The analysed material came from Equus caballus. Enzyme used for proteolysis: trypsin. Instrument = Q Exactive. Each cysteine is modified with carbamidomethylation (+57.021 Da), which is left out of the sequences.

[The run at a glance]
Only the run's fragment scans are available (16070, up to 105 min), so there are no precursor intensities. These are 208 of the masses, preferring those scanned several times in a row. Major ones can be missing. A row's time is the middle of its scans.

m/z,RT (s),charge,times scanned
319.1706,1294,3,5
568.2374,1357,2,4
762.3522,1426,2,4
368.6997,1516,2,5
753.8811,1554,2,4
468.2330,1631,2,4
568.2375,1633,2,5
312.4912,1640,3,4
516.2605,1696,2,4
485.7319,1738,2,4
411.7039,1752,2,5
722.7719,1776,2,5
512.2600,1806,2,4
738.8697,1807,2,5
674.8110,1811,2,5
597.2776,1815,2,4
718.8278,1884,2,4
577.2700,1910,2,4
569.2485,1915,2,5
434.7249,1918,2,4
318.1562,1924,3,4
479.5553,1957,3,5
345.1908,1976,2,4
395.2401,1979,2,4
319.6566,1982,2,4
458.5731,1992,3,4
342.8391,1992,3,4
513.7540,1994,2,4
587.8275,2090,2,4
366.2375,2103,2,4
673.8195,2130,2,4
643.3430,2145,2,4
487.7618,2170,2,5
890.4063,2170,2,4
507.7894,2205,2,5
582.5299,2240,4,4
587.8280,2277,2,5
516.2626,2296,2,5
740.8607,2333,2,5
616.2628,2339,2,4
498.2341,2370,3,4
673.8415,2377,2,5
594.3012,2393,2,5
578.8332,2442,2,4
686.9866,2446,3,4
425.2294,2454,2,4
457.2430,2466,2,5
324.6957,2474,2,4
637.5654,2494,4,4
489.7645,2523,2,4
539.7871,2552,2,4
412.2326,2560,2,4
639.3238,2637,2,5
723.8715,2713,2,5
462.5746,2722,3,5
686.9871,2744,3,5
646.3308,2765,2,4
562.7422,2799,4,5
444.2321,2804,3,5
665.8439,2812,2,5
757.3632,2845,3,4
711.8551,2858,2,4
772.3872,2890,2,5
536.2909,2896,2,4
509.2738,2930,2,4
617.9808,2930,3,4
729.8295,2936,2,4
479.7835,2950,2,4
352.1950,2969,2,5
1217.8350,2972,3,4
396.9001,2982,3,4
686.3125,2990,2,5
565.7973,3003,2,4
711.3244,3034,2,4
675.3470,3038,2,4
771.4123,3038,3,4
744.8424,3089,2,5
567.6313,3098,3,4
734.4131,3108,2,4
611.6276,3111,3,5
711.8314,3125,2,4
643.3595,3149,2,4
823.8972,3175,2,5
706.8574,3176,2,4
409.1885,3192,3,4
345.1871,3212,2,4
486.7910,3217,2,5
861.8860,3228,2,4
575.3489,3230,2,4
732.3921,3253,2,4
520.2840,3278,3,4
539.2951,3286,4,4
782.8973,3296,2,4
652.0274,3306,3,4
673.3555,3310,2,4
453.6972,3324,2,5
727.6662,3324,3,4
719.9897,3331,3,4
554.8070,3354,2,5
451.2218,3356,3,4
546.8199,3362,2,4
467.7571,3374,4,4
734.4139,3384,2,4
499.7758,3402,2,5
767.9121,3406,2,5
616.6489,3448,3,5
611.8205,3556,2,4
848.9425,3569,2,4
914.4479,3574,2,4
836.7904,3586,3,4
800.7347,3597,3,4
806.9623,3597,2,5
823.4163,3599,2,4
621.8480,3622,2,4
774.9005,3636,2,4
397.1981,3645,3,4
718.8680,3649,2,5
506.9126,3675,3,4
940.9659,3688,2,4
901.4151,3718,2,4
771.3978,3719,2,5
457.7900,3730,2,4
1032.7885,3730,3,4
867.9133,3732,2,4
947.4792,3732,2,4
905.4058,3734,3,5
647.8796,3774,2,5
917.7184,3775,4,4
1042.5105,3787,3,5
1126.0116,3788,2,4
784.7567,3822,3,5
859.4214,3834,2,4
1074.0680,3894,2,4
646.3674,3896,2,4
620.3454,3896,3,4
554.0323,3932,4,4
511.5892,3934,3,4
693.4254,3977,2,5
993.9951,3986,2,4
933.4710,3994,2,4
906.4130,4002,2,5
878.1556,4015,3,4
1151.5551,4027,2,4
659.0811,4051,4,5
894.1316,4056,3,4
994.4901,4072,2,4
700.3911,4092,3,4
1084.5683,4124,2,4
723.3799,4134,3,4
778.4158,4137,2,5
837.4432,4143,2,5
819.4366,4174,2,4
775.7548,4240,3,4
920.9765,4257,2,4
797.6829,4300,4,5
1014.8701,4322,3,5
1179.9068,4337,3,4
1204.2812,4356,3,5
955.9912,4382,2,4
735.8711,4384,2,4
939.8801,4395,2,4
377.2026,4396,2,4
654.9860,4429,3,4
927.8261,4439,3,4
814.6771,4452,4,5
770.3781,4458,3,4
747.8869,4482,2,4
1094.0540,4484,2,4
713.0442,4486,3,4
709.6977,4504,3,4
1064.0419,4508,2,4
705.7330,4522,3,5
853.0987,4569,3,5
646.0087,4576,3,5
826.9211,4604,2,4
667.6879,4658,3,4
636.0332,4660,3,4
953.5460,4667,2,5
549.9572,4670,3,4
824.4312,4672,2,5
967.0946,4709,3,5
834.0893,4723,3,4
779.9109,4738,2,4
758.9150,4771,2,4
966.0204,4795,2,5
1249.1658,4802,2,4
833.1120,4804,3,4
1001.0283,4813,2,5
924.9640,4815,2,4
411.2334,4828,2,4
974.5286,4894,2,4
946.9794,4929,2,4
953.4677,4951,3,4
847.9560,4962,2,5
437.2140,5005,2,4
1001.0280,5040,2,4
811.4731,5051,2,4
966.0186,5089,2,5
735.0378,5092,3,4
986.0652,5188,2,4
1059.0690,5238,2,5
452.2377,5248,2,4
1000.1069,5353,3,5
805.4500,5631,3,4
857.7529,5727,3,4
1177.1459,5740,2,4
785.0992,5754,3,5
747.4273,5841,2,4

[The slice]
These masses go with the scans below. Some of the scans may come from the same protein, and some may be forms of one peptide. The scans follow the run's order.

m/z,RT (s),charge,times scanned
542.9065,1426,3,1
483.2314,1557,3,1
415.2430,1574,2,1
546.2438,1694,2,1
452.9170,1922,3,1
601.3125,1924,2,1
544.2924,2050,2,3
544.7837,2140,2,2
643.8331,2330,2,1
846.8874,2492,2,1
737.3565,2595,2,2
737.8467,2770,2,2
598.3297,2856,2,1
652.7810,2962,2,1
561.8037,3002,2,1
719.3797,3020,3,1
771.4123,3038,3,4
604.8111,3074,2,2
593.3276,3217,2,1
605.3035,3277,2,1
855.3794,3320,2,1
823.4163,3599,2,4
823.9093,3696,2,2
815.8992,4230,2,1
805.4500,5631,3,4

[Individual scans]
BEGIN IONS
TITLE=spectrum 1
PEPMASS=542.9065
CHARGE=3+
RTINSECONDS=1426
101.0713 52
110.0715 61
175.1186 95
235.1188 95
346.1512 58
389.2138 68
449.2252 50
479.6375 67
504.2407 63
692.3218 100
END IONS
ID: HPEAQEDQSTDVDR - probable
Protein: Sushi, nidogen and EGF-like domain-containing protein 1 (SNED1, F6RXB8)
Peak assignments:
m/z 175.12: y1
m/z 389.21: y3
m/z 504.24: y4
m/z 692.32: y6
m/z 235.12: b2
m/z 346.15: b3-H2O
m/z 101.07: imm Q
m/z 110.07: imm H

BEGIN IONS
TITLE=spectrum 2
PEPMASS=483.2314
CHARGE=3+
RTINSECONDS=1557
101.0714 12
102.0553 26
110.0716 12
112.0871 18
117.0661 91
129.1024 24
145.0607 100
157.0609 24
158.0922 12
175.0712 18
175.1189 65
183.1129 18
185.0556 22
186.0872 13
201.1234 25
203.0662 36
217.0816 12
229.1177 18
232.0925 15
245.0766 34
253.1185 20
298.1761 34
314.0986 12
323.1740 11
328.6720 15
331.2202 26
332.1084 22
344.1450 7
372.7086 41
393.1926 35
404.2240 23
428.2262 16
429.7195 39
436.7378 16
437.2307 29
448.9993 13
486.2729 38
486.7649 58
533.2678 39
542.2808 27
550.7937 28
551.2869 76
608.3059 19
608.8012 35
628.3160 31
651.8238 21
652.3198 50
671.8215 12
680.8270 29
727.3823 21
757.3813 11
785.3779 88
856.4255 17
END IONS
ID: SGSDEVQ(deam)VGQERR - confident
Protein: Complement C3 (C3, A0A9L0RG95)
Peak assignments:
m/z 175.12: y1
m/z 331.22: y2
m/z 323.17: y5²⁺
m/z 372.71: y6²⁺
m/z 437.23: y7²⁺
m/z 486.76: y8²⁺
m/z 551.29: y9²⁺
m/z 608.80: y10²⁺
m/z 652.32: y11²⁺
m/z 680.83: y12²⁺
m/z 145.06: b2
m/z 232.09: b3
m/z 158.09: y1-NH3
m/z 628.32: y5-NH3
m/z 727.38: y6-NH3
m/z 856.43: y7-NH3
m/z 428.23: y7-H2O²⁺
m/z 542.28: y9-H2O²⁺
m/z 671.82: y12-H2O²⁺
m/z 117.07: a2
m/z 175.07: SD-CO internal
m/z 185.06: SD-H2O internal
m/z 186.09: GQ internal
m/z 201.12: EV-CO internal
m/z 203.07: SD internal
m/z 217.08: DE-CO internal
m/z 229.12: EV internal
m/z 245.08: DE internal
m/z 314.10: SDE-H2O internal
m/z 332.11: SDE internal
m/z 344.15: DEV internal
m/z 101.07: imm Q
m/z 102.06: imm E
m/z 112.09: imm R-NH3

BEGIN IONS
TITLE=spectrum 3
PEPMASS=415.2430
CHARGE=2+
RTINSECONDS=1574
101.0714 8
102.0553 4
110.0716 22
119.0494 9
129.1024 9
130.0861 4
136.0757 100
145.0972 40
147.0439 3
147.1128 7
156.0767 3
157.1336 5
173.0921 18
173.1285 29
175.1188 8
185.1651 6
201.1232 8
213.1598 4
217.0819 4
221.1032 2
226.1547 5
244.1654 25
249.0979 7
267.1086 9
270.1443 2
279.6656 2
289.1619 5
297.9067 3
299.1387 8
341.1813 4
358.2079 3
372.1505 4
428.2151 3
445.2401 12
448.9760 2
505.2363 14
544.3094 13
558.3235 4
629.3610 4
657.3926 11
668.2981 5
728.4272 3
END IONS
ID: TALVSNPK - confident
Protein: Transthyretin (TTR, F6UL68)
Peak assignments:
m/z 147.11: y1
m/z 244.17: y2
m/z 358.21: y3
m/z 445.24: y4
m/z 544.31: y5
m/z 657.39: y6
m/z 728.43: y7
m/z 173.09: b2
m/z 129.10: y1-H2O
m/z 130.09: y1-NH3
m/z 226.15: y2-H2O
m/z 341.18: y3-NH3
m/z 428.22: y4-NH3
m/z 145.10: a2

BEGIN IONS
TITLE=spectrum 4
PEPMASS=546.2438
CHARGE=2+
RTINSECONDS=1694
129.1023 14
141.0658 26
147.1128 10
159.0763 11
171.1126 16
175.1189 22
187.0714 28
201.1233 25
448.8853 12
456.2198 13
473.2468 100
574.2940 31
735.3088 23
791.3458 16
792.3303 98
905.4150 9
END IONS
ID: unidentified

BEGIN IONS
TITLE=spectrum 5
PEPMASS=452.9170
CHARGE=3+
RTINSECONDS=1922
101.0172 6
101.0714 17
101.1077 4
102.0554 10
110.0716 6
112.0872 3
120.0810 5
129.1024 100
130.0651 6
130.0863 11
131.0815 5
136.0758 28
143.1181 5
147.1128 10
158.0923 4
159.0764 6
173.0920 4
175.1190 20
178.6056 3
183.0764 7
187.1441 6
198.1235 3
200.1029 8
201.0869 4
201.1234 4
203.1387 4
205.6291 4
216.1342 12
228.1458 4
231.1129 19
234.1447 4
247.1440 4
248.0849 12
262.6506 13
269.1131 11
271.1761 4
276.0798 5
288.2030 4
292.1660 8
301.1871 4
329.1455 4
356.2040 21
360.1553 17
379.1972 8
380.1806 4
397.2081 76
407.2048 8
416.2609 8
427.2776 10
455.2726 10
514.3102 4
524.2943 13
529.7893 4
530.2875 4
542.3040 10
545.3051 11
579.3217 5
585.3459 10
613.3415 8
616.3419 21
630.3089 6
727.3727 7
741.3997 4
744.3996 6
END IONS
ID: RAQVSAQAEQLR - confident
Protein: Apolipoprotein A-IV (APOA4, A0A5F5PEE6)
Peak assignments:
m/z 175.12: y1
m/z 288.20: y2
m/z 416.26: y3
m/z 545.31: y4
m/z 616.34: y5
m/z 744.40: y6
m/z 228.15: b2
m/z 356.20: b3
m/z 178.61: b3²⁺
m/z 455.27: b4
m/z 542.30: b5
m/z 613.34: b6
m/z 741.40: b7
m/z 158.09: y1-NH3
m/z 271.18: y2-NH3
m/z 727.37: y6-NH3
m/z 524.29: b5-H2O
m/z 262.65: b5-H2O²⁺
m/z 427.28: a4
m/z 514.31: a5
m/z 585.35: a6
m/z 329.15: QAE internal
m/z 101.07: imm Q
m/z 102.06: imm E
m/z 112.09: imm R-NH3

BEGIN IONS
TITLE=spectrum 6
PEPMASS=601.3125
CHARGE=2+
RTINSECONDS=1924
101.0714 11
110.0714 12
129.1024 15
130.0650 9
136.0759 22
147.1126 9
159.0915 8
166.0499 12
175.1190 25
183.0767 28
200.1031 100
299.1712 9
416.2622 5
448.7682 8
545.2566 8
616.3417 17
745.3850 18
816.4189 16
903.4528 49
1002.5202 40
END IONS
Compared with scan 5, this peptide measures about 155.12 Da lighter. The peaks in common include that scan's y1, y3 and y5.
ID: AQVSAQ(deam)AEQLR - confident
Protein: Apolipoprotein A-IV (APOA4, A0A5F5PEE6)
Peak assignments:
m/z 175.12: y1
m/z 416.26: y3
m/z 616.34: y5
m/z 745.39: y6
m/z 816.42: y7
m/z 903.45: y8
m/z 1002.52: y9
m/z 200.10: b2
m/z 299.17: b3
m/z 183.08: b2-NH3
m/z 101.07: imm Q

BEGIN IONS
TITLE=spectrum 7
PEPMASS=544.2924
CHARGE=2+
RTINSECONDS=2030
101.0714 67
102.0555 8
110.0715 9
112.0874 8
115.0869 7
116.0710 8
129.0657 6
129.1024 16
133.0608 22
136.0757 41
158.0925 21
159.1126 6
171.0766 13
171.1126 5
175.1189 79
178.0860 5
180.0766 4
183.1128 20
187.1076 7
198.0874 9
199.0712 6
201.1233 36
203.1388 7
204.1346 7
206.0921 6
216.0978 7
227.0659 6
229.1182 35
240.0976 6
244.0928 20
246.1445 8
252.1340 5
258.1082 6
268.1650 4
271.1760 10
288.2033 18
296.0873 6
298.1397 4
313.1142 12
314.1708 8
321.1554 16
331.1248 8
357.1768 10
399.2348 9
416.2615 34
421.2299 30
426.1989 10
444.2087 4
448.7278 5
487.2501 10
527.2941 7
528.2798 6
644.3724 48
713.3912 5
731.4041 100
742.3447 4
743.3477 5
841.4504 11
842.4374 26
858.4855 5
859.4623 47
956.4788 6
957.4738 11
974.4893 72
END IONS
ID: IDQSVEQLR - confident
Protein: Apolipoprotein A-IV (APOA4, A0A5F5PEE6)
Peak assignments:
m/z 175.12: y1
m/z 288.20: y2
m/z 416.26: y3
m/z 644.37: y5
m/z 731.40: y6
m/z 859.46: y7
m/z 974.49: y8
m/z 229.12: b2
m/z 357.18: b3
m/z 444.21: b4
m/z 158.09: y1-NH3
m/z 271.18: y2-NH3
m/z 399.23: y3-NH3
m/z 527.29: y4-H2O
m/z 528.28: y4-NH3
m/z 713.39: y6-H2O
m/z 841.45: y7-H2O
m/z 842.44: y7-NH3
m/z 421.23: y7-H2O²⁺
m/z 956.48: y8-H2O
m/z 426.20: b4-H2O
m/z 201.12: a2
m/z 159.11: SV-CO internal
m/z 187.11: SV internal
m/z 198.09: QS-H2O internal
m/z 216.10: QS internal
m/z 240.10: EQ-H2O internal
m/z 244.09: DQ internal
m/z 258.11: EQ internal
m/z 313.11: DQS-H2O internal
m/z 331.12: DQS internal
m/z 101.07: imm Q
m/z 102.06: imm E
m/z 112.09: imm R-NH3

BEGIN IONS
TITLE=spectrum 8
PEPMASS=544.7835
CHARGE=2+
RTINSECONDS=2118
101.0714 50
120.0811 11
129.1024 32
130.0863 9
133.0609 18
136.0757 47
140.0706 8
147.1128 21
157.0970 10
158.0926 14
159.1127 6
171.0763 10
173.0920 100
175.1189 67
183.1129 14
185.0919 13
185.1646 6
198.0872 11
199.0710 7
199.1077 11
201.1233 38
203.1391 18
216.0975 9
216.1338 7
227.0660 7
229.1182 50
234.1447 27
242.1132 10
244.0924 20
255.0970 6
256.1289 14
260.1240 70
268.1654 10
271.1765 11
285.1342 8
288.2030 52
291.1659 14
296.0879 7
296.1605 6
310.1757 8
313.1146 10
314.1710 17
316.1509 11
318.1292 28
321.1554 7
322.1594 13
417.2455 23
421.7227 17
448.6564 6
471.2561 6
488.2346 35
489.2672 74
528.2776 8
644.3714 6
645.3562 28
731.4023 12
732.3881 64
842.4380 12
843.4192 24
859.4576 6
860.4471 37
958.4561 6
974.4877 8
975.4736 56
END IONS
Relative to scan 7, the neutral mass is about 0.98 Da heavier. Recurring here: that scan's b2, y1 and y2. Moved by the same mass: that scan's y3 to 417.25, y5 to 645.36, y6 to 732.39, y7 to 860.45, y8 to 975.47.
ID: IDQSVEQ(deam)LR - confident
Protein: Apolipoprotein A-IV (APOA4, A0A5F5PEE6)
Peak assignments:
m/z 175.12: y1
m/z 288.20: y2
m/z 417.25: y3
m/z 645.36: y5
m/z 732.39: y6
m/z 860.45: y7
m/z 975.47: y8
m/z 229.12: b2
m/z 158.09: y1-NH3
m/z 271.18: y2-NH3
m/z 528.28: y4-H2O
m/z 842.44: y7-H2O
m/z 843.42: y7-NH3
m/z 421.72: y7-H2O²⁺
m/z 958.46: y8-NH3
m/z 201.12: a2
m/z 198.09: QS-H2O internal
m/z 216.10: QS internal
m/z 244.09: DQ internal
m/z 316.15: SVE internal
m/z 101.07: imm Q

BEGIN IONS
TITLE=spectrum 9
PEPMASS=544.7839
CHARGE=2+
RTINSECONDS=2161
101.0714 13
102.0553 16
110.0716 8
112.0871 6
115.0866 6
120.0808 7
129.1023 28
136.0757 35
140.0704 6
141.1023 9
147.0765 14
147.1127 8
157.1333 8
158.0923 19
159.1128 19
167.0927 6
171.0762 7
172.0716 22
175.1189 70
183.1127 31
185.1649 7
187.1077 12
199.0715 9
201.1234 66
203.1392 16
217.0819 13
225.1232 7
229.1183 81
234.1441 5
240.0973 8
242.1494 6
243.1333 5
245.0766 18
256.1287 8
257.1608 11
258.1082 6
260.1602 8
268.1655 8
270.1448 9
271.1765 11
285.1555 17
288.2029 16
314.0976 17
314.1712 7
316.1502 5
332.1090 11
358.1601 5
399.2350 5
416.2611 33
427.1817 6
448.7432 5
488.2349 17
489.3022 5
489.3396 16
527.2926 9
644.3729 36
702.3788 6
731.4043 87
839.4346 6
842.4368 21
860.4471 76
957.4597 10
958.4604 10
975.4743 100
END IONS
Same precursor as scan 8. A modification may sit on another residue here, which would move the fragments between the two sites. The peaks in common include that scan's b2, y1, y2, y7 and y8.
ID: IDQ(deam)SVEQLR - confident
Protein: Apolipoprotein A-IV (APOA4, A0A5F5PEE6)
Peak assignments:
m/z 175.12: y1
m/z 288.20: y2
m/z 416.26: y3
m/z 644.37: y5
m/z 731.40: y6
m/z 860.45: y7
m/z 975.47: y8
m/z 229.12: b2
m/z 358.16: b3
m/z 158.09: y1-NH3
m/z 271.18: y2-NH3
m/z 399.24: y3-NH3
m/z 527.29: y4-H2O
m/z 842.44: y7-H2O
m/z 957.46: y8-H2O
m/z 427.18: b4-H2O
m/z 201.12: a2
m/z 159.11: SV-CO internal
m/z 187.11: SV internal
m/z 199.07: Q(deam)S-H2O internal
m/z 217.08: Q(deam)S internal
m/z 240.10: EQ-H2O internal
m/z 242.15: QL internal
m/z 245.08: DQ(deam) internal
m/z 258.11: EQ internal
m/z 314.10: DQ(deam)S-H2O internal
m/z 316.15: Q(deam)SV internal
m/z 332.11: DQ(deam)S internal
m/z 101.07: imm Q
m/z 102.06: imm E
m/z 112.09: imm R-NH3
m/z 958.46: y8-H2O isotope

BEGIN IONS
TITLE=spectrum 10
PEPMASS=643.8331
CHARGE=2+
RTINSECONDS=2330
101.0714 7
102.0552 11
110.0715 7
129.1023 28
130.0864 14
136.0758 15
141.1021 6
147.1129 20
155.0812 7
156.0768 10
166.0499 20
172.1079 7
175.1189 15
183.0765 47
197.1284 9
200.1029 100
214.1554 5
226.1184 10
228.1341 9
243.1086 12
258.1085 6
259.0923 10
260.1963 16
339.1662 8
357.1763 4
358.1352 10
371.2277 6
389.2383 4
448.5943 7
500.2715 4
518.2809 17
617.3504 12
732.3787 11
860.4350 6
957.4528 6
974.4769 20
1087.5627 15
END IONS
ID: AQINQN(deam)VEELK - probable
Protein: Apolipoprotein A-IV (APOA4, A0A5F5PEE6)
Peak assignments:
m/z 147.11: y1
m/z 260.20: y2
m/z 389.24: y3
m/z 518.28: y4
m/z 617.35: y5
m/z 732.38: y6
m/z 860.44: y7
m/z 974.48: y8
m/z 1087.56: y9
m/z 200.10: b2
m/z 129.10: y1-H2O
m/z 130.09: y1-NH3
m/z 371.23: y3-H2O
m/z 500.27: y4-H2O
m/z 957.45: y8-NH3
m/z 183.08: b2-NH3
m/z 172.11: a2
m/z 228.13: IN internal
m/z 243.11: NQ internal
m/z 259.09: EE internal
m/z 358.14: NQN(deam) internal
m/z 101.07: imm Q
m/z 102.06: imm E

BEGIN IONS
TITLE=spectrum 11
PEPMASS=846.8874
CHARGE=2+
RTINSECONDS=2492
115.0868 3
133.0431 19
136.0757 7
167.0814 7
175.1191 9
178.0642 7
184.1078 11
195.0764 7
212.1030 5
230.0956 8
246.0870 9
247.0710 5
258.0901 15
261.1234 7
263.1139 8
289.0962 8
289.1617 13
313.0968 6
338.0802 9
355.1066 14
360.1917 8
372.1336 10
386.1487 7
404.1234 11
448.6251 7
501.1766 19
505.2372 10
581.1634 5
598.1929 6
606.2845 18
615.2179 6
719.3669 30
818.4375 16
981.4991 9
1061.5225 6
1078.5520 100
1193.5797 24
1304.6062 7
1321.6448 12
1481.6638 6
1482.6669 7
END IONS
ID: NPCQDPYVLTSENR - confident
Protein: EGF-containing fibulin-like extracellular matrix protein 1 (EFEMP1, F6PVG3)
Peak assignments:
m/z 175.12: y1
m/z 289.16: y2
m/z 505.24: y4
m/z 606.28: y5
m/z 719.37: y6
m/z 818.44: y7
m/z 981.50: y8
m/z 1078.55: y9
m/z 1193.58: y10
m/z 1321.64: y11
m/z 1481.66: y12
m/z 212.10: b2
m/z 372.13: b3
m/z 615.22: b5
m/z 1061.52: y9-NH3
m/z 1304.61: y11-NH3
m/z 195.08: b2-NH3
m/z 355.11: b3-NH3
m/z 598.19: b5-NH3
m/z 184.11: a2
m/z 230.10: PC-CO internal
m/z 258.09: PC internal
m/z 261.12: PY internal
m/z 289.10: CQ internal
m/z 360.19: PYV internal
m/z 386.15: PCQ internal
m/z 404.12: CQD internal
m/z 501.18: PCQD internal
m/z 133.04: imm C(cam)
m/z 136.08: imm Y
m/z 1482.67: y12 isotope

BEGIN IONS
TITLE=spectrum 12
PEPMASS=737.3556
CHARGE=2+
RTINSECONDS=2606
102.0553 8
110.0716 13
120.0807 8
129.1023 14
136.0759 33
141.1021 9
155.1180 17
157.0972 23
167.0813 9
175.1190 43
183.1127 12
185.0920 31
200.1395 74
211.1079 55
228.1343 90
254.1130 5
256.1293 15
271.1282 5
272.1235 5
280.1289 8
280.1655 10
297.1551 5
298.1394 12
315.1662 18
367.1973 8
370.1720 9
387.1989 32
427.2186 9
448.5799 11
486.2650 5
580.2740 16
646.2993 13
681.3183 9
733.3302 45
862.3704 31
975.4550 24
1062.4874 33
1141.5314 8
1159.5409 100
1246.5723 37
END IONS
ID: NLSPSLESCVPDR - confident
Protein: Prothrombin (F2, F7BFJ1)
Peak assignments:
m/z 175.12: y1
m/z 387.20: y3
m/z 486.27: y4
m/z 646.30: y5
m/z 733.33: y6
m/z 862.37: y7
m/z 975.46: y8
m/z 1062.49: y9
m/z 1159.54: y10
m/z 580.27: y10²⁺
m/z 1246.57: y11
m/z 228.13: b2
m/z 315.17: b3
m/z 370.17: y3-NH3
m/z 1141.53: y10-H2O
m/z 211.11: b2-NH3
m/z 297.16: b3-H2O
m/z 298.14: b3-NH3
m/z 200.14: a2
m/z 157.10: SP-CO internal
m/z 167.08: SP-H2O internal
m/z 185.09: SP internal
m/z 254.11: SPS-H2O internal
m/z 272.12: SPS internal
m/z 427.22: PSLE internal
m/z 102.06: imm E

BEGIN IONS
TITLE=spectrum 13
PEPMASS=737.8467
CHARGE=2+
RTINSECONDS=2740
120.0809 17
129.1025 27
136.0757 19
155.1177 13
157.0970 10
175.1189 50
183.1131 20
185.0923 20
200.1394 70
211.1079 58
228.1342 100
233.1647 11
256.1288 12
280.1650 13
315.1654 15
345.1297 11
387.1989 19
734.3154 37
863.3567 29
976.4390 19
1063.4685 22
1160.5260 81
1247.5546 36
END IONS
ID: no confident match

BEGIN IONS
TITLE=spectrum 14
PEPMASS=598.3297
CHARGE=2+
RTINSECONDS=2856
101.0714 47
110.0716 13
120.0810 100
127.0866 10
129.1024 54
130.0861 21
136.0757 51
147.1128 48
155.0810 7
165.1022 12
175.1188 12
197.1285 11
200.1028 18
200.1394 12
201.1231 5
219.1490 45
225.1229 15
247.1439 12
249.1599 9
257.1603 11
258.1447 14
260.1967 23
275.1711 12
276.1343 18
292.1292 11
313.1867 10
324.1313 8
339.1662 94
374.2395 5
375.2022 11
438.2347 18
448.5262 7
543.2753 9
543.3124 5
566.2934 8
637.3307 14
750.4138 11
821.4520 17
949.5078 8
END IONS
ID: VFQALAQYQK - confident
Protein: Complement C3 (C3, A0A9L0RG95)
Peak assignments:
m/z 147.11: y1
m/z 275.17: y2
m/z 438.23: y3
m/z 566.29: y4
m/z 637.33: y5
m/z 750.41: y6
m/z 821.45: y7
m/z 949.51: y8
m/z 247.14: b2
m/z 375.20: b3
m/z 129.10: y1-H2O
m/z 130.09: y1-NH3
m/z 257.16: y2-H2O
m/z 258.14: y2-NH3
m/z 219.15: a2
m/z 200.10: QA internal
m/z 276.13: FQ internal
m/z 292.13: QY internal
m/z 313.19: QAL internal
m/z 101.07: imm Q
m/z 120.08: imm F
m/z 136.08: imm Y

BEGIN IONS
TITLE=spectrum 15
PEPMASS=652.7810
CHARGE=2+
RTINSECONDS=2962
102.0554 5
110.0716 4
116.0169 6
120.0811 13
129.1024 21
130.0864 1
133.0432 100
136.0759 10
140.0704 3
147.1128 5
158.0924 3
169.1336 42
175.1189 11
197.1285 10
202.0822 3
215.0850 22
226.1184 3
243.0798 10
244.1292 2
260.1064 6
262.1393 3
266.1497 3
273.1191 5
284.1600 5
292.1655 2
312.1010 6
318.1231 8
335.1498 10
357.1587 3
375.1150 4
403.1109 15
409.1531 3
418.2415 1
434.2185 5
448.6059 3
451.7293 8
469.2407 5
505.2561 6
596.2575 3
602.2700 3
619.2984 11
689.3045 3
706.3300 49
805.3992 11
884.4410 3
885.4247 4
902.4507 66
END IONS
ID: not identified

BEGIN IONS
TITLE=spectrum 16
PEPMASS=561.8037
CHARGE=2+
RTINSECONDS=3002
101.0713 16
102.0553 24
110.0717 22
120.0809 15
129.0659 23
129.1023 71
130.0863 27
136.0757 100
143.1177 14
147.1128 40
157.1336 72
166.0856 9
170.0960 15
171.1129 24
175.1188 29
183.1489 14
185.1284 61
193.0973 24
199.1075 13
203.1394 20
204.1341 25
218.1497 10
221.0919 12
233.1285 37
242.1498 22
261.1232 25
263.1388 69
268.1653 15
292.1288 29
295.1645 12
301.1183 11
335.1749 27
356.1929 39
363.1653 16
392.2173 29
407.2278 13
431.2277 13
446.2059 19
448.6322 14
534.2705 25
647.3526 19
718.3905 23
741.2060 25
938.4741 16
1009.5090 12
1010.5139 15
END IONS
ID: IAGYALAQMGK - confident
Protein: Complement C3 (C3, A0A9L0RG95)
Peak assignments:
m/z 147.11: y1
m/z 204.13: y2
m/z 335.17: y3
m/z 534.27: y5
m/z 647.35: y6
m/z 718.39: y7
m/z 938.47: y9
m/z 1009.51: y10
m/z 185.13: b2
m/z 242.15: b3
m/z 129.10: y1-H2O
m/z 130.09: y1-NH3
m/z 446.21: y4-NH3
m/z 157.13: a2
m/z 129.07: AG internal
m/z 193.10: GY-CO internal
m/z 221.09: GY internal
m/z 292.13: AGY internal
m/z 363.17: AGYA internal
m/z 101.07: imm Q
m/z 136.08: imm Y

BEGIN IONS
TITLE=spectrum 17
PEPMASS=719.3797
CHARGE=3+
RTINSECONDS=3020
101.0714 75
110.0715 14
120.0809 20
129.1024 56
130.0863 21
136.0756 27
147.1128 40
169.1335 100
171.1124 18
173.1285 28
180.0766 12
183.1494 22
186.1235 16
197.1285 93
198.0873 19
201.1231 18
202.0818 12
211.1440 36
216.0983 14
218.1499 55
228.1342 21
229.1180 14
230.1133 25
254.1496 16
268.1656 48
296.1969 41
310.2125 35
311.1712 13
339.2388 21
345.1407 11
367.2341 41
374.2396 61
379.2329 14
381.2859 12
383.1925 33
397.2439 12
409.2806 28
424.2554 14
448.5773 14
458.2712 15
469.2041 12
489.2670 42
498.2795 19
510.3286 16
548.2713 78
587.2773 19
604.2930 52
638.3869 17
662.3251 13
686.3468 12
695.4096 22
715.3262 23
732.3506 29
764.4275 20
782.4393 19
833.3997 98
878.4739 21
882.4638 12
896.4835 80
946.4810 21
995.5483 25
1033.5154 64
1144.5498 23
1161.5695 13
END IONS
ID: IPVVTQGSNVQSLTQDDGVAK - probable
Protein: Complement C3 (C3, A0A9L0RG95)
Peak assignments:
m/z 147.11: y1
m/z 218.15: y2
m/z 374.24: y4
m/z 489.27: y5
m/z 604.29: y6
m/z 732.35: y7
m/z 833.40: y8
m/z 946.48: y9
m/z 1033.52: y10
m/z 1161.57: y11
m/z 211.14: b2
m/z 310.21: b3
m/z 409.28: b4
m/z 510.33: b5
m/z 638.39: b6
m/z 695.41: b7
m/z 782.44: b8
m/z 896.48: b9
m/z 995.55: b10
m/z 129.10: y1-H2O
m/z 130.09: y1-NH3
m/z 201.12: y2-NH3
m/z 715.33: y7-NH3
m/z 1144.55: y11-NH3
m/z 764.43: b8-H2O
m/z 878.47: b9-H2O
m/z 183.15: a2
m/z 381.29: a4
m/z 169.13: PV-CO internal
m/z 171.11: VA internal
m/z 197.13: PV internal
m/z 198.09: QS-H2O internal
m/z 202.08: SN internal
m/z 216.10: QS internal
m/z 228.13: VQ internal
m/z 230.11: TQ internal
m/z 296.20: PVV internal
m/z 345.14: TQD internal
m/z 397.24: PVVT internal
m/z 101.07: imm Q

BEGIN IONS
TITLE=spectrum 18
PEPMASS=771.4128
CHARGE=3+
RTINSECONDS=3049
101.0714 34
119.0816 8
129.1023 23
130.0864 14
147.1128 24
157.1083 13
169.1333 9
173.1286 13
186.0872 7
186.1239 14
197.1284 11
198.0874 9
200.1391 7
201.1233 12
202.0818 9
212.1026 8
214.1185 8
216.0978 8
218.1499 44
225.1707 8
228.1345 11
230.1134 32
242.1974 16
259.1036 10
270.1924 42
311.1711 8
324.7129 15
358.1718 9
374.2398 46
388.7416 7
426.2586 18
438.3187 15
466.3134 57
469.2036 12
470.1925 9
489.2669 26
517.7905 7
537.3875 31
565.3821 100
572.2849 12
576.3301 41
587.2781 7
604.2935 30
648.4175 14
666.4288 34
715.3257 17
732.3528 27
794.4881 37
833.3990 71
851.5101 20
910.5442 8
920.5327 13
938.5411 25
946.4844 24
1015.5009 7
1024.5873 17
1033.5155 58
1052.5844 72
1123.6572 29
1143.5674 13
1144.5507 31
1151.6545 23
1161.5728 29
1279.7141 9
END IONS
Relative to scan 17, this peptide measures about 156.10 Da heavier. Recurring here: scan 17's y4, y5, y6, y7, y8, y9, y10 and y11. Shifted by that mass: scan 17's b3 to 466.31 (b4 here), b4 to 565.38 (b5 here), b5 to 666.43 (b6 here), b6 to 794.49 (b7 here), b7 to 851.51 (b8 here).
ID: RIPVVTQGSNVQSLTQDDGVAK - confident
Protein: Complement C3 (C3, A0A9L0RG95)
Peak assignments:
m/z 147.11: y1
m/z 218.15: y2
m/z 374.24: y4
m/z 489.27: y5
m/z 604.29: y6
m/z 732.35: y7
m/z 833.40: y8
m/z 946.48: y9
m/z 1033.52: y10
m/z 1161.57: y11
m/z 270.19: b2
m/z 466.31: b4
m/z 565.38: b5
m/z 666.43: b6
m/z 794.49: b7
m/z 851.51: b8
m/z 426.26: b8²⁺
m/z 938.54: b9
m/z 1052.58: b10
m/z 1151.65: b11
m/z 576.33: b11²⁺
m/z 1279.71: b12
m/z 129.10: y1-H2O
m/z 130.09: y1-NH3
m/z 200.14: y2-H2O
m/z 201.12: y2-NH3
m/z 715.33: y7-NH3
m/z 1015.50: y10-H2O
m/z 1143.57: y11-H2O
m/z 1144.55: y11-NH3
m/z 572.28: y11-H2O²⁺
m/z 648.42: b6-H2O
m/z 324.71: b6-H2O²⁺
m/z 388.74: b7-H2O²⁺
m/z 920.53: b9-H2O
m/z 517.79: b10-H2O²⁺
m/z 242.20: a2
m/z 438.32: a4
m/z 537.39: a5
m/z 910.54: a9
m/z 1024.59: a10
m/z 1123.66: a11
m/z 169.13: PV-CO internal
m/z 186.09: QG internal
m/z 186.12: NV-CO internal
m/z 197.13: PV internal
m/z 198.09: QS-H2O internal
m/z 202.08: SN internal
m/z 212.10: TQ-H2O internal
m/z 214.12: NV internal
m/z 216.10: QS internal
m/z 228.13: VQ internal
m/z 230.11: TQ internal
m/z 259.10: GSN internal
m/z 358.17: GSNV internal
m/z 101.07: imm Q

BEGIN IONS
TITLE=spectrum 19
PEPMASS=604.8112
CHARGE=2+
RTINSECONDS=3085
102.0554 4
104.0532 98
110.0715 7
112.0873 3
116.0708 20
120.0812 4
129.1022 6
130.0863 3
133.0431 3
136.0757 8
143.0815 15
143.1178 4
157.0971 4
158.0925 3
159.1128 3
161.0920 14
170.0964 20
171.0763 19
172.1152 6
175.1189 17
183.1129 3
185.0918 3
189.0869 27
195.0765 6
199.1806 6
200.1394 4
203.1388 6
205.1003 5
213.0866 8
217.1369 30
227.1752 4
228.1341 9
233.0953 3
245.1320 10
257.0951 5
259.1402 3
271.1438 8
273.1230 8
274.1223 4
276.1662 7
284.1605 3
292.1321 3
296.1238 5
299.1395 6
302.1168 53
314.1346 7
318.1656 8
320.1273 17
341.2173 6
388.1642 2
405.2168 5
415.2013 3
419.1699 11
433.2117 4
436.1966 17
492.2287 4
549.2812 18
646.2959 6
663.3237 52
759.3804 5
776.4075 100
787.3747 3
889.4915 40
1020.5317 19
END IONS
ID: STMILNLCTR - confident
Protein: Complement C3 (C3, A0A9L0RG95)
Peak assignments:
m/z 175.12: y1
m/z 276.17: y2
m/z 436.20: y3
m/z 549.28: y4
m/z 663.32: y5
m/z 776.41: y6
m/z 889.49: y7
m/z 1020.53: y8
m/z 189.09: b2
m/z 320.13: b3
m/z 433.21: b4
m/z 158.09: y1-NH3
m/z 259.14: y2-NH3
m/z 419.17: y3-NH3
m/z 646.30: y5-NH3
m/z 759.38: y6-NH3
m/z 171.08: b2-H2O
m/z 302.12: b3-H2O
m/z 415.20: b4-H2O
m/z 161.09: a2
m/z 292.13: a3
m/z 405.22: a4
m/z 199.18: IL-CO internal
m/z 200.14: LN-CO internal
m/z 205.10: TM-CO internal
m/z 217.14: MI-CO internal
m/z 227.18: IL internal
m/z 228.13: LN internal
m/z 233.10: TM internal
m/z 245.13: MI internal
m/z 274.12: LC internal
m/z 341.22: ILN internal
m/z 388.16: NLC internal
m/z 104.05: imm M
m/z 112.09: imm R-NH3
m/z 133.04: imm C(cam)

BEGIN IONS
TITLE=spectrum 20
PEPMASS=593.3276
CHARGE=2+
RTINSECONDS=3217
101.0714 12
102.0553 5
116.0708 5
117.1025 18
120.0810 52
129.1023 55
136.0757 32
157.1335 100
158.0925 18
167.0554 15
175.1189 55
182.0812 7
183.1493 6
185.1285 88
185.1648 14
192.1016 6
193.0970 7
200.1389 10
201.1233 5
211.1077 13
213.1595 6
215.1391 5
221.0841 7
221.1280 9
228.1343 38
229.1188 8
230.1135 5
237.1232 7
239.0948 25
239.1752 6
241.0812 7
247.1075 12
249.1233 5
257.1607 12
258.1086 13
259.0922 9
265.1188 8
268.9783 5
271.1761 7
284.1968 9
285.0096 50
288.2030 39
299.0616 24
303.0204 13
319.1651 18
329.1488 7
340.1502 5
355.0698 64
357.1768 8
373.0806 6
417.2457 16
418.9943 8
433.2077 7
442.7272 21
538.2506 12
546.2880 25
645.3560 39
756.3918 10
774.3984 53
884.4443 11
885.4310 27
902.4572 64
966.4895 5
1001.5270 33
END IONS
ID: ALVQQ(deam)VEELR - confident
Protein: Apolipoprotein A-IV (APOA4, A0A5F5PEE6)
Peak assignments:
m/z 175.12: y1
m/z 288.20: y2
m/z 417.25: y3
m/z 546.29: y4
m/z 645.36: y5
m/z 774.40: y6
m/z 902.46: y7
m/z 1001.53: y8
m/z 185.13: b2
m/z 284.20: b3
m/z 158.09: y1-NH3
m/z 271.18: y2-NH3
m/z 756.39: y6-H2O
m/z 884.44: y7-H2O
m/z 885.43: y7-NH3
m/z 442.73: y7-H2O²⁺
m/z 157.13: a2
m/z 185.16: LV-CO internal
m/z 200.14: VQ-CO internal
m/z 201.12: Q(deam)V-CO internal
m/z 213.16: LV internal
m/z 228.13: VQ internal
m/z 229.12: Q(deam)V internal
m/z 230.11: QQ(deam)-CO internal
m/z 241.08: EE-H2O internal
m/z 258.11: QQ(deam) internal
m/z 259.09: EE internal
m/z 357.18: VQQ(deam) internal
m/z 101.07: imm Q
m/z 102.06: imm E

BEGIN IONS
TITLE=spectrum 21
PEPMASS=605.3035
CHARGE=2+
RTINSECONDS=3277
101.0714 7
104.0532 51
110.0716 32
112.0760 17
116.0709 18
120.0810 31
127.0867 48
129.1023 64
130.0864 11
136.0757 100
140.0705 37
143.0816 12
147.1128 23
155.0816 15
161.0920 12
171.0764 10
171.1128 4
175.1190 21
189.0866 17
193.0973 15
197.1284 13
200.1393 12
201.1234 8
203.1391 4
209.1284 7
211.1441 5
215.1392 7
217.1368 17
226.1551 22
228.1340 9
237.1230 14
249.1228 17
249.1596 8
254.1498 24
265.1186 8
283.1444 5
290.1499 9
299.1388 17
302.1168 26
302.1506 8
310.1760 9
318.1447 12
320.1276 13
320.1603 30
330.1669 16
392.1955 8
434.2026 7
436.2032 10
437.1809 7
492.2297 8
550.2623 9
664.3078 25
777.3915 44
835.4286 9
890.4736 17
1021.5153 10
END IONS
ID: STMILN(deam)LCTR - unlikely
Protein: Complement C3 (C3, A0A9L0RG95), if the peptide is right
Peak assignments:
m/z 175.12: y1
m/z 664.31: y5
m/z 777.39: y6
m/z 890.47: y7
m/z 1021.52: y8
m/z 189.09: b2
m/z 320.13: b3
m/z 171.08: b2-H2O
m/z 302.12: b3-H2O
m/z 161.09: a2
m/z 104.05: imm M

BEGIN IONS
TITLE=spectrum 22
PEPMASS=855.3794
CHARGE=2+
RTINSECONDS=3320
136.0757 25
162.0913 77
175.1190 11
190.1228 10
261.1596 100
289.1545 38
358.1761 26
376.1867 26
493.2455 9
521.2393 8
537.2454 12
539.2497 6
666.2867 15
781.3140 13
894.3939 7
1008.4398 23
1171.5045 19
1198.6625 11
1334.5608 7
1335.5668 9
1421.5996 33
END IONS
ID: (+26)-VYSYYNLDETCTR - likely
Protein: Complement C3 (C3, A0A9L0RG95), if the peptide is right
Peak assignments:
m/z 175.12: y1
m/z 537.25: y4
m/z 666.29: y5
m/z 781.31: y6
m/z 894.39: y7
m/z 1008.44: y8
m/z 1171.50: y9
m/z 1334.56: y10
m/z 1421.60: y11
m/z 289.15: b2
m/z 376.19: b3
m/z 539.25: b4
m/z 358.18: b3-H2O
m/z 521.24: b4-H2O
m/z 261.16: a2
m/z 136.08: imm Y
m/z 1335.57: y10 isotope

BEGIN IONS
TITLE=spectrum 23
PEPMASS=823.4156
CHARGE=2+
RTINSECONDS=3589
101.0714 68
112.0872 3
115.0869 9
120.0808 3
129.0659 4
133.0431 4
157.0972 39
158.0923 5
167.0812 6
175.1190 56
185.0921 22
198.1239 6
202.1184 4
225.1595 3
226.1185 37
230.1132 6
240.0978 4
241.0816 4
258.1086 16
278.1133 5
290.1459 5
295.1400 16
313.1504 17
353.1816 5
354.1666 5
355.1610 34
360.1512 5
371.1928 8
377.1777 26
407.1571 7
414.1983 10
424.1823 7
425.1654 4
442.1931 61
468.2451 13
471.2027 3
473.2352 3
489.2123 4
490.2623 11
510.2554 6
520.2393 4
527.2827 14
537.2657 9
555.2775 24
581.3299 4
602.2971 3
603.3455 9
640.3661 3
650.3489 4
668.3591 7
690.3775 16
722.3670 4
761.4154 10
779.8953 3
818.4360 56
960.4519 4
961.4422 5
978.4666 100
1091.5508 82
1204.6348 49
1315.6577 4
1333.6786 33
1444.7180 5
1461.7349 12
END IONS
ID: SPQELLCGASLISDR - confident
Protein: Prothrombin (F2, F7BFJ1)
Peak assignments:
m/z 175.12: y1
m/z 290.15: y2
m/z 377.18: y3
m/z 490.26: y4
m/z 603.35: y5
m/z 690.38: y6
m/z 761.42: y7
m/z 818.44: y8
m/z 978.47: y9
m/z 1091.55: y10
m/z 1204.63: y11
m/z 1333.68: y12
m/z 1461.73: y13
m/z 779.90: y14²⁺
m/z 185.09: b2
m/z 313.15: b3
m/z 442.19: b4
m/z 555.28: b5
m/z 668.36: b6
m/z 158.09: y1-NH3
m/z 360.15: y3-NH3
m/z 473.24: y4-NH3
m/z 960.45: y9-H2O
m/z 961.44: y9-NH3
m/z 1315.66: y12-H2O
m/z 1444.72: y13-NH3
m/z 722.37: y13-H2O²⁺
m/z 167.08: b2-H2O
m/z 295.14: b3-H2O
m/z 424.18: b4-H2O
m/z 425.17: b4-NH3
m/z 537.27: b5-H2O
m/z 650.35: b6-H2O
m/z 157.10: a2
m/z 414.20: a4
m/z 527.28: a5
m/z 640.37: a6
m/z 129.07: GA internal
m/z 198.12: PQ-CO internal
m/z 226.12: PQ internal
m/z 230.11: QE-CO internal
m/z 240.10: QE-H2O internal
m/z 258.11: QE internal
m/z 353.18: QEL-H2O internal
m/z 355.16: PQE internal
m/z 371.19: QEL internal
m/z 468.25: PQEL internal
m/z 581.33: PQELL internal
m/z 101.07: imm Q
m/z 112.09: imm R-NH3
m/z 133.04: imm C(cam)

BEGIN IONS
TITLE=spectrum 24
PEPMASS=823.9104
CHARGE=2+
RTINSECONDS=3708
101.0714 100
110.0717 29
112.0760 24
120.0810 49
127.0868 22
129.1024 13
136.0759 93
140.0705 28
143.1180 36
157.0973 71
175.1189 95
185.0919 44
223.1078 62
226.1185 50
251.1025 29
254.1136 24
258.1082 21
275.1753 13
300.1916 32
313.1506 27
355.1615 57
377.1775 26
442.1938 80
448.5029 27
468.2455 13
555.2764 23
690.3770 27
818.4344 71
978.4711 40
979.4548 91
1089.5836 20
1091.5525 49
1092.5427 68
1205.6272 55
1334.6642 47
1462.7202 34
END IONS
ID: not identified

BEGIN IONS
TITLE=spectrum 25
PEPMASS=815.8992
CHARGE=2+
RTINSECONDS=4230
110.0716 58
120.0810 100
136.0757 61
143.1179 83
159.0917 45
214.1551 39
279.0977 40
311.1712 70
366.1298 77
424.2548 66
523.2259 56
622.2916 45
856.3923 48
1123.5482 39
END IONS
ID: HDGNVVFSPLGLSSAM - probable
Protein: Serpin family A member 10 (SERPINA10, A0A5F5Q4D2)
Peak assignments:
m/z 523.23: b5
m/z 622.29: b6
m/z 856.39: b8
m/z 1123.55: b11
m/z 110.07: imm H
m/z 120.08: imm F

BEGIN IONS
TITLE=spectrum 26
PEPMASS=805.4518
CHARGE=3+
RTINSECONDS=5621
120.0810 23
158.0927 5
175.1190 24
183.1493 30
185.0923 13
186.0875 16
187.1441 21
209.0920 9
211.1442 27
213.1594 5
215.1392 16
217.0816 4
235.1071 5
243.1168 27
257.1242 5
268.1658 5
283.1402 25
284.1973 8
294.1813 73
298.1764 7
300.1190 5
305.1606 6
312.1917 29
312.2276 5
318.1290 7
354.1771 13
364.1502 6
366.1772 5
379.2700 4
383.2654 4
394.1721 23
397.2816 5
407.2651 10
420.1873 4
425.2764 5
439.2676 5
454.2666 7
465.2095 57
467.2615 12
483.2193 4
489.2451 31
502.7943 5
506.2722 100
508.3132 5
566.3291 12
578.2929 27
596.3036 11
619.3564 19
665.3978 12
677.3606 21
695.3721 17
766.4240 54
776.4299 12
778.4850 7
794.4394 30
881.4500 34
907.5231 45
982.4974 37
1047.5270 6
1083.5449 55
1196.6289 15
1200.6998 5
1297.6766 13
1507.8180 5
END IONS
ID: EPGQALVVLPLTITTDFIPSFR - confident
Protein: Complement C3 (C3, A0A9L0RG95)
Peak assignments:
m/z 175.12: y1
m/z 506.27: y4
m/z 619.36: y5
m/z 766.42: y6
m/z 881.45: y7
m/z 982.50: y8
m/z 1083.54: y9
m/z 1196.63: y10
m/z 1297.68: y11
m/z 1507.82: y13
m/z 483.22: b5
m/z 596.30: b6
m/z 695.37: b7
m/z 794.44: b8
m/z 907.52: b9
m/z 158.09: y1-NH3
m/z 305.16: y2-NH3
m/z 489.25: y4-NH3
m/z 209.09: b2-H2O
m/z 394.17: b4-H2O
m/z 465.21: b5-H2O
m/z 578.29: b6-H2O
m/z 677.36: b7-H2O
m/z 776.43: b8-H2O
m/z 1200.70: b12-H2O
m/z 183.15: LP-CO internal
m/z 185.09: PS internal
m/z 186.09: GQ internal
m/z 187.14: LT-CO internal
m/z 211.14: LP internal
m/z 213.16: LV internal
m/z 215.14: LT internal
m/z 217.08: TD internal
m/z 235.11: SF internal
m/z 257.12: GQA internal
m/z 283.14: PGQ internal
m/z 284.20: ALV internal
m/z 294.18: PLT-H2O internal
m/z 298.18: IPS internal
m/z 300.12: TTD-H2O internal
m/z 312.19: PLT internal
m/z 312.23: LVV internal
m/z 318.13: TTD internal
m/z 354.18: PGQA internal
m/z 364.15: TDF internal
m/z 383.27: ALVV internal
m/z 425.28: LPLT internal
m/z 467.26: PGQAL internal
m/z 566.33: PGQALV internal
m/z 120.08: imm F

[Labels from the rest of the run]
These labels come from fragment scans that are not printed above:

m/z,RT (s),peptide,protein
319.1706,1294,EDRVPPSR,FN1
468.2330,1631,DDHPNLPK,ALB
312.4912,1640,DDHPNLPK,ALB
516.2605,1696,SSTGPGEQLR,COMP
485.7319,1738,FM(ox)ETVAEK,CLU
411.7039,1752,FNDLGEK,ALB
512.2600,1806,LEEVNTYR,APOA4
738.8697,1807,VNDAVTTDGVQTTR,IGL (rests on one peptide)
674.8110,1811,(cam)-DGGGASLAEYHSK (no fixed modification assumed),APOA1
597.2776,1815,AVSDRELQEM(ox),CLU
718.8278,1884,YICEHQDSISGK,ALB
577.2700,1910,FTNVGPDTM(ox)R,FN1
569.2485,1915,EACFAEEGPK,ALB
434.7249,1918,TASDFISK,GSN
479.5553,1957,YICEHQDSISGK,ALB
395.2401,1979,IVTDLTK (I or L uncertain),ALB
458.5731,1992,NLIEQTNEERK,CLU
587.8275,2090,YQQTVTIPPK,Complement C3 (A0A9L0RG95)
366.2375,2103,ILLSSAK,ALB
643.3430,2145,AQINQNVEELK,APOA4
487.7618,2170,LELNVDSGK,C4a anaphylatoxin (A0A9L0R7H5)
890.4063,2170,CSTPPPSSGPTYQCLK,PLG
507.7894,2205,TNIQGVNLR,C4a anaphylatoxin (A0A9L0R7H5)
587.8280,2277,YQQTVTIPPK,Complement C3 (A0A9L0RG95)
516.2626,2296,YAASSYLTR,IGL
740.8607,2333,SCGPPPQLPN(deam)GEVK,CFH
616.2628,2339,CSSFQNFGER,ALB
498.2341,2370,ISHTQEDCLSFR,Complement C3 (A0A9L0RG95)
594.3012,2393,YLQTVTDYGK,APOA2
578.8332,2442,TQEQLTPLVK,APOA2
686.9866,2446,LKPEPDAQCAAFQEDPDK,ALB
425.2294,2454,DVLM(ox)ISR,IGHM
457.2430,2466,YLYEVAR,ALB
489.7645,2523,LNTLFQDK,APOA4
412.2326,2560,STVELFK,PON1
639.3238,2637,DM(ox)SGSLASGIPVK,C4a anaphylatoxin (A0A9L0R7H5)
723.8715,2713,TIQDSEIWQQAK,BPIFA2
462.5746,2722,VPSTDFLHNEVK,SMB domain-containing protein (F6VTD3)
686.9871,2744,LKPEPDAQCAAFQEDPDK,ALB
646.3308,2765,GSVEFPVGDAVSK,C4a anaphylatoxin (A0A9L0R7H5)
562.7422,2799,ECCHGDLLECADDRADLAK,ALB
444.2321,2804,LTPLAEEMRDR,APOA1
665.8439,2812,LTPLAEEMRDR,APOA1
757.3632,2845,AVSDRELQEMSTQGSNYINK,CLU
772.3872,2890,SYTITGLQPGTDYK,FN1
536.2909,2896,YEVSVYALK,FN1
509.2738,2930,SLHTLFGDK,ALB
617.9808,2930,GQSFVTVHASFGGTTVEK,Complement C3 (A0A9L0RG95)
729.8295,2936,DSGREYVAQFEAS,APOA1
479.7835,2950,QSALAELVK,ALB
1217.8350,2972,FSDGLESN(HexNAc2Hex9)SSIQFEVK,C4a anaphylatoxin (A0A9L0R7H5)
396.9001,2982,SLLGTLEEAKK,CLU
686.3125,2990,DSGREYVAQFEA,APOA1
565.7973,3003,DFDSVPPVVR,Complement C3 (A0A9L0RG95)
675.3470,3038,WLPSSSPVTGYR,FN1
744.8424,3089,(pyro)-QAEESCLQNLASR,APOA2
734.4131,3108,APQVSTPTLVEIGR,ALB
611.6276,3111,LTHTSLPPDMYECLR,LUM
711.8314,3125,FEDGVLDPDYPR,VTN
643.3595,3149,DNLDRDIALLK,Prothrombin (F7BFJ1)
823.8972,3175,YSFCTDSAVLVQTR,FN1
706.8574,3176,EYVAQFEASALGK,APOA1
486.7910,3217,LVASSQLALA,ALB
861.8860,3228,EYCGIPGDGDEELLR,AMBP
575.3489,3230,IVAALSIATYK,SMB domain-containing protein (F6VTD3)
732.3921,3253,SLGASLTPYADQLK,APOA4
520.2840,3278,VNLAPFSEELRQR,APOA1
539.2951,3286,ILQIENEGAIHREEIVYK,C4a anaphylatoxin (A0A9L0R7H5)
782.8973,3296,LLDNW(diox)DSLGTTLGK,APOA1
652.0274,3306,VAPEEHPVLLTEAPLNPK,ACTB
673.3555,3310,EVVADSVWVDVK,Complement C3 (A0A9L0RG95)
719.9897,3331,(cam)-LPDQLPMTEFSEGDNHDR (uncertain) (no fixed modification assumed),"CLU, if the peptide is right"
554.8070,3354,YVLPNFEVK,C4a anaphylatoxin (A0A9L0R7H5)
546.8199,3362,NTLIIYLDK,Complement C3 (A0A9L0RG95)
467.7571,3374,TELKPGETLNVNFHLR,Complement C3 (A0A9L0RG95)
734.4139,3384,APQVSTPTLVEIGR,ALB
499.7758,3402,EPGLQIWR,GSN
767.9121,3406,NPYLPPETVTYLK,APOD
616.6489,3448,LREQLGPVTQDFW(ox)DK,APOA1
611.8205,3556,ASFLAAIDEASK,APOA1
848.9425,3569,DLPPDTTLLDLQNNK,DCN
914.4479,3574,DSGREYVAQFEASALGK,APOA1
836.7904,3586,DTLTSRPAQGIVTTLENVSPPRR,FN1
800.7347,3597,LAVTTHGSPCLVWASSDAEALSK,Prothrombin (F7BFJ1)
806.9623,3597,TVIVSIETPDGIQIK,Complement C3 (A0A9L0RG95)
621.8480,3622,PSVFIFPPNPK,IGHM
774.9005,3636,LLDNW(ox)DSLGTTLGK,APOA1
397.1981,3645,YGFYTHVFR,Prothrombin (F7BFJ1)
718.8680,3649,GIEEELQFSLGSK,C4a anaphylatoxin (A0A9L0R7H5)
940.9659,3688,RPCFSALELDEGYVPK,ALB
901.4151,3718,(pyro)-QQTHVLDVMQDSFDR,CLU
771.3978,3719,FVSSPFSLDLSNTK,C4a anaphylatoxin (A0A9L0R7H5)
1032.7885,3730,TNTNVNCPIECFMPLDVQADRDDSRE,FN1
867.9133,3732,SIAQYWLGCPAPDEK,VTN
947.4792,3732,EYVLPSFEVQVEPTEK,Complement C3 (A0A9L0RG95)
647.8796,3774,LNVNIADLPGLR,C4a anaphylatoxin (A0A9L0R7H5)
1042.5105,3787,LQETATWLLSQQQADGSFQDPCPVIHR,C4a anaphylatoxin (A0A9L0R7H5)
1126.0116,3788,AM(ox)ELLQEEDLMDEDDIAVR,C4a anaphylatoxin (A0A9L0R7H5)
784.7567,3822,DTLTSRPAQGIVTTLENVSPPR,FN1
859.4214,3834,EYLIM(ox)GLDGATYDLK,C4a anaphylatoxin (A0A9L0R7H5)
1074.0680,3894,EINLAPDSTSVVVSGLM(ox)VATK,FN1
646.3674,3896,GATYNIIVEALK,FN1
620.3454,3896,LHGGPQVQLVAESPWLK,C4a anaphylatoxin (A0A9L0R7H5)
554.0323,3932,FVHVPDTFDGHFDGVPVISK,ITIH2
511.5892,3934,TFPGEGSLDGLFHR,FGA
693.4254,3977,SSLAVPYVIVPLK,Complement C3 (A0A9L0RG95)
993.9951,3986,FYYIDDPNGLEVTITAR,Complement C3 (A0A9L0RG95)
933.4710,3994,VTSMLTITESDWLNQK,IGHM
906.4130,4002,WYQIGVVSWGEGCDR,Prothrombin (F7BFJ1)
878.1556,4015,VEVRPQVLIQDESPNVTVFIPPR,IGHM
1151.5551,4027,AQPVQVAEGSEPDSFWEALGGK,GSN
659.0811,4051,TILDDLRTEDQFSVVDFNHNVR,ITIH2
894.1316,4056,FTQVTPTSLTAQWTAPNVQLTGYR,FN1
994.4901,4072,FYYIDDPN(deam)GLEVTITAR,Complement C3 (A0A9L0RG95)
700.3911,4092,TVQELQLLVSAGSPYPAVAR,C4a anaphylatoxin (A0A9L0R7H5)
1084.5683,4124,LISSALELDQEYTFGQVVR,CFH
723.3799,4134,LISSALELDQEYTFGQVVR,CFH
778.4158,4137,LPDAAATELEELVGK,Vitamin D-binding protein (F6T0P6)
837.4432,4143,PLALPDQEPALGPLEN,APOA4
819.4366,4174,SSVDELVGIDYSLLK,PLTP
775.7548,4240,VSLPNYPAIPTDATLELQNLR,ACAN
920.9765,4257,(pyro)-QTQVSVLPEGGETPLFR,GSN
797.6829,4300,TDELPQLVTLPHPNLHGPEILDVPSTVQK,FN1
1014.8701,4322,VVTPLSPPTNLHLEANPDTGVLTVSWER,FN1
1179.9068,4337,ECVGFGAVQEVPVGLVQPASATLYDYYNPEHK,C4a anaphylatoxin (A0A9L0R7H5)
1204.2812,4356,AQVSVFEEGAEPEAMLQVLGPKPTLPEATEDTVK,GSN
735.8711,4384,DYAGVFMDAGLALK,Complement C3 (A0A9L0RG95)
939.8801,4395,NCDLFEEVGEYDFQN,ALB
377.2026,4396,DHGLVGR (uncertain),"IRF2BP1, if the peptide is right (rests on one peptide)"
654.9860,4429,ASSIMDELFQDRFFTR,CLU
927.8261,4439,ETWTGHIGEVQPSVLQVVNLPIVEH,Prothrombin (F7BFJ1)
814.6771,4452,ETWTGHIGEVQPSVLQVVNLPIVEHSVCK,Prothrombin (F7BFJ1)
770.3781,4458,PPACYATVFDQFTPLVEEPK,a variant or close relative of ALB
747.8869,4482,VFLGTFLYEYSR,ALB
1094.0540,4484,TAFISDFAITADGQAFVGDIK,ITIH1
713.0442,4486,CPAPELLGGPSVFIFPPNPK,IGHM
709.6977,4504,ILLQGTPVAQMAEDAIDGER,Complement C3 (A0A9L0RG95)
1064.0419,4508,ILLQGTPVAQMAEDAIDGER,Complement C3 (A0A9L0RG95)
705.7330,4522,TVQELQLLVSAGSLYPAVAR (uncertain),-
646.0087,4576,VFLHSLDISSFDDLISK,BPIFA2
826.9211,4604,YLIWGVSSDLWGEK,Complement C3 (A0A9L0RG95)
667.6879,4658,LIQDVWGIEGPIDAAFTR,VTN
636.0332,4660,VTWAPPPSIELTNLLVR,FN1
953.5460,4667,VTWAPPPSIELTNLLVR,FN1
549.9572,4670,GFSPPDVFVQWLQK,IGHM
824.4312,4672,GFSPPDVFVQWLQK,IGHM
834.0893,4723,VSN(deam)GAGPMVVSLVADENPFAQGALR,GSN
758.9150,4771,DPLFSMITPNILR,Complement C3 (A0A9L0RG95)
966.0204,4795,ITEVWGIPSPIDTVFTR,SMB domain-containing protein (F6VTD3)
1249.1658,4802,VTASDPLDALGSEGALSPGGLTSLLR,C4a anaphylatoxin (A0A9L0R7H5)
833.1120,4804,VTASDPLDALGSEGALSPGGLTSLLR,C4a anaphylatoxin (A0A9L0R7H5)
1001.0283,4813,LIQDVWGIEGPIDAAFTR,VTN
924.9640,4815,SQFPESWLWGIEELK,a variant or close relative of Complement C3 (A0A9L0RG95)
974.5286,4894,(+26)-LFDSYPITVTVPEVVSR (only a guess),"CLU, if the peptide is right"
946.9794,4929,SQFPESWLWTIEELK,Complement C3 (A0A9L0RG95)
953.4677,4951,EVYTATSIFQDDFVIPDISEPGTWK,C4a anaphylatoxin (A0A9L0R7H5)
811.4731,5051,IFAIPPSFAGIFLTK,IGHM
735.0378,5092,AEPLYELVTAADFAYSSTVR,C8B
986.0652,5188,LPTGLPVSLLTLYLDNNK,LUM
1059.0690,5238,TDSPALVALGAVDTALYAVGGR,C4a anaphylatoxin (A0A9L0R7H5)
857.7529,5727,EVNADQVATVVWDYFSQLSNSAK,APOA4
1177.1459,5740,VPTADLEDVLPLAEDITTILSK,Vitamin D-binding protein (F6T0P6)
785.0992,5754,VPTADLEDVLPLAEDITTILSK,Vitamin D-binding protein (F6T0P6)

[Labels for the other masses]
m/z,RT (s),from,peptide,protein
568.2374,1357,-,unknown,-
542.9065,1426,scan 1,HPEAQEDQSTDVDR,SNED1
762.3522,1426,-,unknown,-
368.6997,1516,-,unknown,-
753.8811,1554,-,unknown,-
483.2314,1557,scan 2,SGSDEVQ(deam)VGQERR,Complement C3 (A0A9L0RG95)
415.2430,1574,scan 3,TALVSNPK,TTR
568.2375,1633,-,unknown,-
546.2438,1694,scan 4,unknown,-
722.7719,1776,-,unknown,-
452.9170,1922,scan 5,RAQVSAQAEQLR,APOA4
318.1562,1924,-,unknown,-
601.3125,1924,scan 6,AQVSAQ(deam)AEQLR,APOA4
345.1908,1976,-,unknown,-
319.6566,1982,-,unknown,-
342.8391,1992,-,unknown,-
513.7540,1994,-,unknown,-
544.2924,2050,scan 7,IDQSVEQLR,APOA4
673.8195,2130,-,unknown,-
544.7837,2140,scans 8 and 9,IDQ(deam)SVEQLR,APOA4
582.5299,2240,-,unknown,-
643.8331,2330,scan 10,AQINQN(deam)VEELK,APOA4
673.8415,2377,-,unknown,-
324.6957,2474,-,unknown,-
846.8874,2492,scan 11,NPCQDPYVLTSENR,EFEMP1
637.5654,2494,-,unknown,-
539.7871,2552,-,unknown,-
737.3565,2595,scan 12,NLSPSLESCVPDR,Prothrombin (F7BFJ1)
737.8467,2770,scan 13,unknown,-
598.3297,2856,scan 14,VFQALAQYQK,Complement C3 (A0A9L0RG95)
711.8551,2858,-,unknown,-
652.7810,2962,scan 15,unknown,-
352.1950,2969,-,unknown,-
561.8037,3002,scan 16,IAGYALAQMGK,Complement C3 (A0A9L0RG95)
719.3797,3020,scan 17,IPVVTQGSNVQSLTQDDGVAK,Complement C3 (A0A9L0RG95)
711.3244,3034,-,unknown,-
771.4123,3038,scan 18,RIPVVTQGSNVQSLTQDDGVAK,Complement C3 (A0A9L0RG95)
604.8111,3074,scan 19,STMILNLCTR,Complement C3 (A0A9L0RG95)
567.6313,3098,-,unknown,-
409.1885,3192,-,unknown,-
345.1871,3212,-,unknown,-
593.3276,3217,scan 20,ALVQQ(deam)VEELR,APOA4
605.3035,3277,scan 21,STMILN(deam)LCTR (only a guess),"Complement C3 (A0A9L0RG95), if the peptide is right"
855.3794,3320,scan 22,(+26)-VYSYYNLDETCTR (uncertain),"Complement C3 (A0A9L0RG95), if the peptide is right"
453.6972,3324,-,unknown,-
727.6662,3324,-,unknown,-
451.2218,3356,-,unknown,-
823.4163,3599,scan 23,SPQELLCGASLISDR,Prothrombin (F7BFJ1)
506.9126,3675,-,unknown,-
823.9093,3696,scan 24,unknown,-
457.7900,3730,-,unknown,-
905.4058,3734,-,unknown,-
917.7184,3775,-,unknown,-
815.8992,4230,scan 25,HDGNVVFSPLGLSSAM,SERPINA10
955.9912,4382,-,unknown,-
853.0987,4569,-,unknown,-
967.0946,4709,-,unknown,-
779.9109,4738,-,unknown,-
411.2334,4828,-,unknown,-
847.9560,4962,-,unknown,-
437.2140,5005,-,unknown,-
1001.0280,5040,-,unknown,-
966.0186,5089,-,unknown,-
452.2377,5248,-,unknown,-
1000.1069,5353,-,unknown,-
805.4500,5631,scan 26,EPGQALVVLPLTITTDFIPSFR,Complement C3 (A0A9L0RG95)
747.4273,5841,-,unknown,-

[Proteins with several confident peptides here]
- Scans 2, 14, 16, 17, 18, 19 and 26: 7 peptides of Complement C3 (C3, A0A9L0RG95). These scans cover residues 459-480, 581-602, 1264-1274, 1348-1357, 1455-1464 and 1644-1656 of its 1736 residues. Scans 21 and 22 may belong here too.
- Scans 5, 6, 7, 8, 9, 10 and 20: 5 peptides of Apolipoprotein A-IV (APOA4, A0A5F5PEE6). These scans cover residues 143-154, 188-198, 212-220 and 317-326 of its 381 residues.
- Scans 12 and 23: 2 peptides of Prothrombin (F2, F7BFJ1). These scans cover residues 205-217 and 385-399 of its 622 residues.